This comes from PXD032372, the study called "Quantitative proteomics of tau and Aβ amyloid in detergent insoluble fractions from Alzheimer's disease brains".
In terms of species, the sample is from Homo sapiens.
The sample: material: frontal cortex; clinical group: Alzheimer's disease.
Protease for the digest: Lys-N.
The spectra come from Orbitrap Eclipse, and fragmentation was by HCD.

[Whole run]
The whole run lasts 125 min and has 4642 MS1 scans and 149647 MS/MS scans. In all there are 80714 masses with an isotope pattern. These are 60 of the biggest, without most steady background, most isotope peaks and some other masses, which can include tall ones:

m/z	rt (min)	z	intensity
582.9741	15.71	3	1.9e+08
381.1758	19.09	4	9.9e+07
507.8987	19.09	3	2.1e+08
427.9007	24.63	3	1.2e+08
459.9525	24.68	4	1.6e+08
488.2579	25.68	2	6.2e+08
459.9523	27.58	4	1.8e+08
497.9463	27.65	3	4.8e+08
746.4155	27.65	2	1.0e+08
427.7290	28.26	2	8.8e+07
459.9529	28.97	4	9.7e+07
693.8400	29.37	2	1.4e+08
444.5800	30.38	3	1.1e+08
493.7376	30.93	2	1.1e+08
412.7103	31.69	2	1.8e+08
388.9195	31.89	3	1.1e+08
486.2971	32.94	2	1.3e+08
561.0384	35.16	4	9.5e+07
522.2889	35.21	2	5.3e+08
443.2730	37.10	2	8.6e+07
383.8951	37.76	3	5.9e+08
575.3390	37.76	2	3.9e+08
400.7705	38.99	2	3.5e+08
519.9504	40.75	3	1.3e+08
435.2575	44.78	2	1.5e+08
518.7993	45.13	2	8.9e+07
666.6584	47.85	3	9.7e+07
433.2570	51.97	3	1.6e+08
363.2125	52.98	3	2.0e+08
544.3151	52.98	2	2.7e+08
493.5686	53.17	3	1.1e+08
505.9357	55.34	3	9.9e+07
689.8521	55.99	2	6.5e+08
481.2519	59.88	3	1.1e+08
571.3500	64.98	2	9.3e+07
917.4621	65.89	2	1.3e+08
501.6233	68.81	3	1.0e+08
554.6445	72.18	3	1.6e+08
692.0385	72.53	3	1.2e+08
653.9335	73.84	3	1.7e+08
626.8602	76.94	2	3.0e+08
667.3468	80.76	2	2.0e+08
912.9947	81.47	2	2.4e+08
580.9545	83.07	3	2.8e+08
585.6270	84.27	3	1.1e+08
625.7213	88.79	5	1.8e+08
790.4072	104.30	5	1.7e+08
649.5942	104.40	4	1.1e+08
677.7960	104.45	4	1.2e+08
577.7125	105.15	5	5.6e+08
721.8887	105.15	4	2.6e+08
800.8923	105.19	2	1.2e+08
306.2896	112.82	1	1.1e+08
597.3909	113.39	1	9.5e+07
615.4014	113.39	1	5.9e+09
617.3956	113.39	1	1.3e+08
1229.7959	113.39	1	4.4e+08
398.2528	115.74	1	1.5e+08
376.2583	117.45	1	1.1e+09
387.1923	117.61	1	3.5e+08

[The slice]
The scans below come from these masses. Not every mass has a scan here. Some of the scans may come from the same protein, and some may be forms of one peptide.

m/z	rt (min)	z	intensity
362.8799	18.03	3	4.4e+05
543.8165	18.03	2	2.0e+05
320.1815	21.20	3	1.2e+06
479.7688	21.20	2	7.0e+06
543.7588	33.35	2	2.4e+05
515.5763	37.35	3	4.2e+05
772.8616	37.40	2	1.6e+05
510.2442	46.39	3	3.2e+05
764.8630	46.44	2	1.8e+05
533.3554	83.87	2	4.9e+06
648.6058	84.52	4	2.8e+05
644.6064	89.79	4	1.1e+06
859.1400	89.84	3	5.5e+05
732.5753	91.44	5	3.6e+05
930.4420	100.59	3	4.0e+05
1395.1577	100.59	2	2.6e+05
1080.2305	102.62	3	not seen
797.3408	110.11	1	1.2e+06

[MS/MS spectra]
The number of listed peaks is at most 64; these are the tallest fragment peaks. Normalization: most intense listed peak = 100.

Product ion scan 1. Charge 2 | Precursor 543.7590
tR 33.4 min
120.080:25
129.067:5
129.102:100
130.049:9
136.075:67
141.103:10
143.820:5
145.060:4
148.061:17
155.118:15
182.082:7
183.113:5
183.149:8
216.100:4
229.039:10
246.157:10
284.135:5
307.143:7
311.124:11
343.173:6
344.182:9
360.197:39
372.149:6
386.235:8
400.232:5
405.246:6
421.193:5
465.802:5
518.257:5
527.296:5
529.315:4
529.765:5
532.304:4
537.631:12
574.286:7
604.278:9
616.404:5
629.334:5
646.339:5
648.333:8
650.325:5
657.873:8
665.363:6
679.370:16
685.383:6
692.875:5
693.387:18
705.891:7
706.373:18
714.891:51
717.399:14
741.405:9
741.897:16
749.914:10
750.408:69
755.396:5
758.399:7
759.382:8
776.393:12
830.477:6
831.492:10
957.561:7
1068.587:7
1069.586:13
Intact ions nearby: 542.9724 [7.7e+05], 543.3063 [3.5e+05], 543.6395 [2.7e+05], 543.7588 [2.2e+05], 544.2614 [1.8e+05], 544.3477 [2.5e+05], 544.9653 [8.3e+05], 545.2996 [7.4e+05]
Possible peptides:
- KYINEQYE (0.75)
Protein: Neuronal-specific septin-3 (SEPTIN3, Q9UH03), if the peptide is right
Annotation: y_1-H2O+ 130.049, immonium Y 136.075, y_1+ 148.061, y_2+ 311.124, b_3+ 405.246, b_5+ 648.333, b_6+ 776.393

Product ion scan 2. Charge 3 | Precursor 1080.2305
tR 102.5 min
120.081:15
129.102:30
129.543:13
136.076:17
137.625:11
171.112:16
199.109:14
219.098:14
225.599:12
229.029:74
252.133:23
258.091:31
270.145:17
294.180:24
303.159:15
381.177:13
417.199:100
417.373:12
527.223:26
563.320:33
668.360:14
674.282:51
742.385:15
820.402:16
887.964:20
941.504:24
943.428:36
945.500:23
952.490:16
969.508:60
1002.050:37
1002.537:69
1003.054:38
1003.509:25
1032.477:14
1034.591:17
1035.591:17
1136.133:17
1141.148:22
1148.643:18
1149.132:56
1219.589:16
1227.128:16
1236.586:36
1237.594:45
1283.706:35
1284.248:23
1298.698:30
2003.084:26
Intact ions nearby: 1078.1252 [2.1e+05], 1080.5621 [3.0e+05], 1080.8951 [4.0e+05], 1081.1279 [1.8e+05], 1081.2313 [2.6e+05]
Possible peptides:
- KRLNDN(+0.98)GGLPPGEGLLGTVLPPVPATPC(+57.02)PTAE (0.80)
- KRLN(+0.98)DNGGLPPGEGLLGTVLPPVPATPC(+57.02)PTAE (0.10)
Protein: Neuronal-specific septin-3 (SEPTIN3, Q9UH03)
Annotation (top candidate): y_2+ 219.098, PPG internal 252.133, PAT internal 270.145, PPV internal 294.180, PPGE internal 381.177, y_4+ 417.199, PPVPAT internal 563.320, y_6+ 674.282, b_6+ 742.385, y_9+ 943.428, b_19++ 945.500, b_9-NH3+ 952.490, b_9+ 969.508, b_20++ 1002.050, b_23++ 1148.643, y_12+ 1236.586, y_12+ 13C 1237.594, b_20+ 2003.084

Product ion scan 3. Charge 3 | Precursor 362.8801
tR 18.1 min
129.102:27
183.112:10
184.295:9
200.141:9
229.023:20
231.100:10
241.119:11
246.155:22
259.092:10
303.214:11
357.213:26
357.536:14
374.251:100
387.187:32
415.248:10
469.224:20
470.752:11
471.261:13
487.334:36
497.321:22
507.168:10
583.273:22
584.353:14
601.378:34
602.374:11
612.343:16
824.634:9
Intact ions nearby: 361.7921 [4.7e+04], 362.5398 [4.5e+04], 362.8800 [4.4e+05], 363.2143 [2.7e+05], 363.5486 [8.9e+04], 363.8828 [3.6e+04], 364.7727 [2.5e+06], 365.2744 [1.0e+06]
Possible peptides:
- KEEVNIARK (0.99)
Protein: Neuronal-specific septin-3 (SEPTIN3, Q9UH03)
Annotation: y_1-H2O+ 129.102, EE-CO internal 231.100, b_2-NH3+ 241.119, EE internal 259.092, y_2+ 303.214, y_3+ 374.251, b_3+ 387.187, y_7++ 415.248, b_4-NH3+ 469.224, y_4+ 487.334, b_5-NH3+ 583.273, y_5-NH3+ 584.353, y_5+ 601.378

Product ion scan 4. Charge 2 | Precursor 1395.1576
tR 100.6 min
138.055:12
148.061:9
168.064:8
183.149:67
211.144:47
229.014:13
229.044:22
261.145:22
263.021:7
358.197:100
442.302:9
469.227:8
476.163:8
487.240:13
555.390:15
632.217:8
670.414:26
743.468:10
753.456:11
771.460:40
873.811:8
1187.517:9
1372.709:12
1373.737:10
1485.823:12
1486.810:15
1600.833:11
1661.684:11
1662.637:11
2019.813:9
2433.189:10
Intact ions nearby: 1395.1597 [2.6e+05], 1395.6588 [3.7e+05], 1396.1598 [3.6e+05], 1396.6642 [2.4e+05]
Possible peptides:
- KLTVIDTPGFGDQINNENC(+57.02)WEPIE (0.90)
Protein: Neuronal-specific septin-3 (SEPTIN3, Q9UH03)
Annotation: y_1+ 148.061, PI-CO internal 183.149, PI internal 211.144, y_2+ 261.145, y_3+ 358.197, b_4+ 442.302, y_4-H2O+ 469.227, C(+57.02)WE internal 476.163, y_4+ 487.240, b_5+ 555.390, b_6+ 670.414, a_7+ 743.468, b_7-H2O+ 753.456, b_7+ 771.460, b_13+ 1372.709

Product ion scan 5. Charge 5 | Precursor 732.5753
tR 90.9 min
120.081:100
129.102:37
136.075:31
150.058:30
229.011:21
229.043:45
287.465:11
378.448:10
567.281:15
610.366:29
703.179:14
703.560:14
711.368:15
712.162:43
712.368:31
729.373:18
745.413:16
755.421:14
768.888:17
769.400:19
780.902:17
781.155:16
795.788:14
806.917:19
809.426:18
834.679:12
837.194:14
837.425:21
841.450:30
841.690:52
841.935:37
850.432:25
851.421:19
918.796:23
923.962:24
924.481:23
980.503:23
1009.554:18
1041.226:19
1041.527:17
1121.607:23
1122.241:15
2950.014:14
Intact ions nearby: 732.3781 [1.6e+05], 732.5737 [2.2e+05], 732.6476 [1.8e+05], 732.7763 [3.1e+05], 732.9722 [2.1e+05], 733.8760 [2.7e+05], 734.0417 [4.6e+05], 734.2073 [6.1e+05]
Possible peptides:
- KRIPDTRVHC(+57.02)C(+57.02)LYFISPTGHSLRPLDLEFM (0.90)
Protein: Neuronal-specific septin-3 (SEPTIN3, Q9UH03)
Annotation: immonium F 120.081, immonium Y 136.075, y_1+ 150.058, b_13+++ 567.281, b_5+ 610.366, b_11++ 712.368, b_12++ 768.888, y_14++ 806.917, b_13++ 850.432, b_14++ 923.962, b_15++ 980.503

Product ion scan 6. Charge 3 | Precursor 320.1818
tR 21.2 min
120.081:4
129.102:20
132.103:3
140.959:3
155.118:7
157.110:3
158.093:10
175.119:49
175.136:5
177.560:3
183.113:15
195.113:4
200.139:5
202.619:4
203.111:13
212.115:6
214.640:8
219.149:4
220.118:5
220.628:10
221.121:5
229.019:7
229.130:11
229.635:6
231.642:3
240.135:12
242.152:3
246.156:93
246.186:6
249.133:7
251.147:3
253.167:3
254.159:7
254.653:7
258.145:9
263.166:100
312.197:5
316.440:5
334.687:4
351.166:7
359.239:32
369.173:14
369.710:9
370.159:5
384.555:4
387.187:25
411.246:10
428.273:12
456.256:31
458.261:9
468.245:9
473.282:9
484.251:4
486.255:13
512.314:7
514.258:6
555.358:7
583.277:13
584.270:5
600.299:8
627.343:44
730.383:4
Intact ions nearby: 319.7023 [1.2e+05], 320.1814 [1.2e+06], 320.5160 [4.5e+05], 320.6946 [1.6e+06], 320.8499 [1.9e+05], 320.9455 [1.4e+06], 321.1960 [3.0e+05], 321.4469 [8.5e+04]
Relative to scan 3, this peptide measures about 128.09 Da lighter. Shared peaks include that scan's b_3+. Shifted by that mass: that scan's y_2+ to 175.119 (y_1+ here), y_3+ to 246.156 (y_2+ here), y_4+ to 359.239 (y_3+ here), y_5+ to 473.282 (y_4+ here).
Possible peptides:
- KEEVNIAR (0.99)
Protein: Neuronal-specific septin-3 (SEPTIN3, Q9UH03)
Annotation: y_1-H2O+ 157.110, y_1-NH3+ 158.093, y_1+ 175.119, y_2-NH3+ 229.130, b_2-H2O+ 240.135, y_2+ 246.156, b_2+ 258.145, y_3+ 359.239, b_3-H2O+ 369.173, b_3-NH3+ 370.159, b_3+ 387.187, y_4-NH3+ 456.256, a_4+ 458.261, b_4-H2O+ 468.245, y_4+ 473.282, b_4+ 486.255, b_5-NH3+ 583.277, b_5+ 600.299

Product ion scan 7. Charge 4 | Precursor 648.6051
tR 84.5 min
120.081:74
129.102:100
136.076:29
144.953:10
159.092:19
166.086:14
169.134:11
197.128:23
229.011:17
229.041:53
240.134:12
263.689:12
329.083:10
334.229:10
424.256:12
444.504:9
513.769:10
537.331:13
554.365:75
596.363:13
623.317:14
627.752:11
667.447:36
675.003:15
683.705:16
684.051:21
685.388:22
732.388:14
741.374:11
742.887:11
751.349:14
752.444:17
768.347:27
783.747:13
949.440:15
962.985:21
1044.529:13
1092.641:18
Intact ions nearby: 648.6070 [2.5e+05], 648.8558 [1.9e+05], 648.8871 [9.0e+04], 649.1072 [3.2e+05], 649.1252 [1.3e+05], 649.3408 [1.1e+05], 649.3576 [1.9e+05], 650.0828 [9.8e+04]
Possible peptides:
- KVVNIIPVIAKADTM(+15.99)TLEEKSEF (0.60)
Protein: Neuronal-specific septin-3 (SEPTIN3, Q9UH03), if the peptide is right
Annotation: immonium F 120.081, y_1+ 166.086, b_6++ 334.229, b_4-NH3+ 424.256, b_5-NH3+ 537.331, b_5+ 554.365, b_6+ 667.447, y_6+ 768.347, y_17++ 962.985

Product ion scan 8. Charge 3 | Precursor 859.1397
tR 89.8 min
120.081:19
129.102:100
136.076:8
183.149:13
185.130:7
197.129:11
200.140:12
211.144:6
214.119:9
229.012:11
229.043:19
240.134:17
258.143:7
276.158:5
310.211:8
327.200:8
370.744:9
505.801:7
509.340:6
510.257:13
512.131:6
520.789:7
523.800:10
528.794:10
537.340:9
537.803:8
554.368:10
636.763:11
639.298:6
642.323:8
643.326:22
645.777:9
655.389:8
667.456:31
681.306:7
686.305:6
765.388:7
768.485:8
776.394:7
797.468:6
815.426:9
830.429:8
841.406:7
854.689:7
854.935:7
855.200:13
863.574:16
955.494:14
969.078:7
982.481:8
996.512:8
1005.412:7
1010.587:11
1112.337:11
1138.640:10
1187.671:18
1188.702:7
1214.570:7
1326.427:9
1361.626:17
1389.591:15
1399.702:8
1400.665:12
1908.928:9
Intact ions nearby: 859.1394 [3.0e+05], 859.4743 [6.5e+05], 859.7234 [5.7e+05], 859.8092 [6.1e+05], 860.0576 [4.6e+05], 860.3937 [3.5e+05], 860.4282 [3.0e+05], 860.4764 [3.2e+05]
Possible peptides:
- KVVNIIPVIAKADTMTLEEKSEF (0.90)
Protein: Neuronal-specific septin-3 (SEPTIN3, Q9UH03)
Annotation: immonium F 120.081, b_2-NH3+ 211.144, b_3-NH3+ 310.211, y_4+ 510.257, b_5-NH3+ 537.340, b_5+ 554.368, y_5+ 639.298, b_6+ 667.456, b_15++ 797.468, b_8+ 863.574, b_18++ 969.078, y_8+ 982.481, y_10+ 1214.570, y_17+ 1908.928

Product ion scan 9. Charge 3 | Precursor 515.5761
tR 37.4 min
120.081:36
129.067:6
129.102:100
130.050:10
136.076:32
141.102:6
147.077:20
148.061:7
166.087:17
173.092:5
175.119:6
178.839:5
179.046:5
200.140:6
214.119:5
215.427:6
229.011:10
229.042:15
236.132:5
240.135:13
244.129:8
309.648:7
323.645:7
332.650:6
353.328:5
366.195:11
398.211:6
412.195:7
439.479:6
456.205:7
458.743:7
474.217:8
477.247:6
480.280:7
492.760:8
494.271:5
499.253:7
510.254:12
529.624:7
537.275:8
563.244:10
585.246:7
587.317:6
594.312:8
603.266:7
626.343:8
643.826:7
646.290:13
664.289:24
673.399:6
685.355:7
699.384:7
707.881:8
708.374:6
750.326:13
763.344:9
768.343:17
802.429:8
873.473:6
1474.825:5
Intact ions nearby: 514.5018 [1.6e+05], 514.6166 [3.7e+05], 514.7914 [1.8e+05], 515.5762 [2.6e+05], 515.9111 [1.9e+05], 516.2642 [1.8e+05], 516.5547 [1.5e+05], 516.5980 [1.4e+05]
Possible peptides:
- KADTM(+15.99)TLEEKSEF (0.99)
Protein: Neuronal-specific septin-3 (SEPTIN3, Q9UH03)
Annotation: immonium F 120.081, y_1+ 166.087, b_2+ 200.140, b_6-H2O++ 323.645, b_6++ 332.650, b_4-H2O+ 398.211, EEKS internal 474.217, y_4+ 510.254, b_5+ 563.244, b_6-H2O+ 646.290, b_6+ 664.289, y_6-H2O+ 750.326, y_6+ 768.343

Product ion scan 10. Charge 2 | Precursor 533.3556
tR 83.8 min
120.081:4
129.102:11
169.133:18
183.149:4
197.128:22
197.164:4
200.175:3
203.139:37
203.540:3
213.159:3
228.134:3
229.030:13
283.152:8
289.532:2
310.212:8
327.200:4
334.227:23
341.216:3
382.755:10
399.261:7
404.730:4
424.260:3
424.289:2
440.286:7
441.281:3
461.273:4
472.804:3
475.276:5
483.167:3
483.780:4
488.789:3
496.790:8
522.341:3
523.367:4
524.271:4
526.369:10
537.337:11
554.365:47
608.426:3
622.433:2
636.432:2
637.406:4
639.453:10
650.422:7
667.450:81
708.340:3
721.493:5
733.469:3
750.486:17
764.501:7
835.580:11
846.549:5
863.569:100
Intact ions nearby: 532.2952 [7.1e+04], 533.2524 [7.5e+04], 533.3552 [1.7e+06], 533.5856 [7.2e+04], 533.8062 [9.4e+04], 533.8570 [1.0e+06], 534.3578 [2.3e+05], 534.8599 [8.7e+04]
Relative to scan 8, the neutral mass is about 1509.70 Da lighter. Shared peaks include that scan's b_5+, b_6+ and b_8+.
Possible peptides:
- KVVNIIPVIA (0.99)
Protein: Neuronal-specific septin-3 (SEPTIN3, Q9UH03)
Annotation: PV-CO internal 169.133, PV internal 197.128, a_2+ 200.175, y_2+ 203.139, VI internal 213.159, NI internal 228.134, b_3-NH3+ 310.212, VNI internal 327.200, b_6++ 334.227, NII internal 341.216, b_7++ 382.755, y_4+ 399.261, b_4-NH3+ 424.260, VNII internal 440.286, b_4+ 441.281, a_5+ 526.369, b_5-NH3+ 537.337, b_5+ 554.365, a_6+ 639.453, b_6-NH3+ 650.422, b_6+ 667.450, b_7+ 764.501, a_8+ 835.580, b_8-NH3+ 846.549, b_8+ 863.569

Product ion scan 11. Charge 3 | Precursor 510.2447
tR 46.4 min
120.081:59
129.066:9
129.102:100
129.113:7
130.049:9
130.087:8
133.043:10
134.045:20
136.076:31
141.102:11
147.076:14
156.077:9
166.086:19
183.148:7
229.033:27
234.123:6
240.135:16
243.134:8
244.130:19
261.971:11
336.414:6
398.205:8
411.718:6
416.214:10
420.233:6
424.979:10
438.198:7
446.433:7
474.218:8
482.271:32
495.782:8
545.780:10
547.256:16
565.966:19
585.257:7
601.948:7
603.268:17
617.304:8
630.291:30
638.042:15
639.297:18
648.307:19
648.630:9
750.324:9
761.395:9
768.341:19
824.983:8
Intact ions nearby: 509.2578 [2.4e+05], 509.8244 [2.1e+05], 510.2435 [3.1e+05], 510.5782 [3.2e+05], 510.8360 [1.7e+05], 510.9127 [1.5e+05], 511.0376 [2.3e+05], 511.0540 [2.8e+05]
Against scan 9, the neutral mass is about 15.99 Da lighter. The peaks in common include scan 9's y_1+ and y_6+. Moved by the same mass: that scan's b_5+ to 547.256, b_6+ to 648.307.
Possible peptides:
- KADTMTLEEKSEF (0.99)
Protein: Neuronal-specific septin-3 (SEPTIN3, Q9UH03)
Annotation: immonium F 120.081, y_1+ 166.086, b_4-H2O+ 398.205, b_4+ 416.214, EEKS internal 474.218, b_5+ 547.256, b_6-H2O+ 630.291, y_5+ 639.297, b_6+ 648.307, y_6-H2O+ 750.324, b_7+ 761.395, y_6+ 768.341

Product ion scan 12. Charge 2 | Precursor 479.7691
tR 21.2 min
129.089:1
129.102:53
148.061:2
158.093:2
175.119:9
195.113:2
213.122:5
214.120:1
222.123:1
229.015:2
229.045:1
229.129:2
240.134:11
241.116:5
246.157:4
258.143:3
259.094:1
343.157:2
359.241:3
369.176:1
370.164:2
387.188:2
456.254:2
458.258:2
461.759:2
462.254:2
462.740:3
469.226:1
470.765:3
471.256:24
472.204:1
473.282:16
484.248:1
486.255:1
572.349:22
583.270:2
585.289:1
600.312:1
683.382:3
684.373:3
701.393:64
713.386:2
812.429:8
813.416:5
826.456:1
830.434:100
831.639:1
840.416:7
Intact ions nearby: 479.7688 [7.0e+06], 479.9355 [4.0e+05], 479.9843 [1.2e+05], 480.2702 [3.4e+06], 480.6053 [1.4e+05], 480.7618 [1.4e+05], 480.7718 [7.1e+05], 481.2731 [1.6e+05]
Same neutral mass as scan 6, at another charge and at about the same time. Shared peaks include that scan's b_2+, b_3+, b_4+, y_1+, y_2+, y_3+ and y_4+.
Possible peptides:
- KEEVNIAR (0.99)
Protein: Neuronal-specific septin-3 (SEPTIN3, Q9UH03)
Annotation: y_1-NH3+ 158.093, y_1+ 175.119, VN internal 214.120, y_2-NH3+ 229.129, b_2-H2O+ 240.134, b_2-NH3+ 241.116, y_2+ 246.157, b_2+ 258.143, EE internal 259.094, y_3+ 359.241, b_3-H2O+ 369.176, b_3-NH3+ 370.164, b_3+ 387.188, y_4-NH3+ 456.254, a_4+ 458.258, b_4-NH3+ 469.226, prec-H2O++ 470.765, prec-NH3++ 471.256, EEVN internal 472.204, y_4+ 473.282, b_4+ 486.255, y_5+ 572.349, b_5-NH3+ 583.270, y_6-H2O+ 683.382, y_6-NH3+ 684.373, y_6+ 701.393, b_6+ 713.386, y_7-H2O+ 812.429, y_7-NH3+ 813.416, y_7+ 830.434

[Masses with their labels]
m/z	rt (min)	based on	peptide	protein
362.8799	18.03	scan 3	KEEVNIARK	SEPTIN3
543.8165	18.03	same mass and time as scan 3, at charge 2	KEEVNIARK	SEPTIN3
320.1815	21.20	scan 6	KEEVNIAR	SEPTIN3
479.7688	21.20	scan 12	KEEVNIAR	SEPTIN3
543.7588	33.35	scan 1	KYINEQYE (uncertain)	SEPTIN3, if the peptide is right
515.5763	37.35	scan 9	KADTM(+15.99)TLEEKSEF	SEPTIN3
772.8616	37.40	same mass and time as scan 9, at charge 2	KADTM(+15.99)TLEEKSEF	SEPTIN3
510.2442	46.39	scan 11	KADTMTLEEKSEF	SEPTIN3
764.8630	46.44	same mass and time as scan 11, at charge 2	KADTMTLEEKSEF	SEPTIN3
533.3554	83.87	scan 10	KVVNIIPVIA	SEPTIN3
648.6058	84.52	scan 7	KVVNIIPVIAKADTM(+15.99)TLEEKSEF (uncertain)	SEPTIN3, if the peptide is right
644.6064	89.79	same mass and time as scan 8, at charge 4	KVVNIIPVIAKADTMTLEEKSEF	SEPTIN3
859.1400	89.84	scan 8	KVVNIIPVIAKADTMTLEEKSEF	SEPTIN3
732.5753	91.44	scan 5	KRIPDTRVHC(+57.02)C(+57.02)LYFISPTGHSLRPLDLEFM	SEPTIN3
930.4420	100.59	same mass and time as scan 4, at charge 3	KLTVIDTPGFGDQINNENC(+57.02)WEPIE	SEPTIN3
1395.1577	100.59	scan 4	KLTVIDTPGFGDQINNENC(+57.02)WEPIE	SEPTIN3
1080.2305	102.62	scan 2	KRLNDN(+0.98)GGLPPGEGLLGTVLPPVPATPC(+57.02)PTAE (site uncertain)	SEPTIN3
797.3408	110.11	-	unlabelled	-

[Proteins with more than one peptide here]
- Scans 2, 3, 4, 5, 6, 8, 9, 10, 11 and 12: 8 peptides of Neuronal-specific septin-3 (SEPTIN3, Q9UH03). These scans cover residues 120-143, 155-193, 198-220 and 327-358 of its 358 residues. Scans 1 and 7 may belong here too.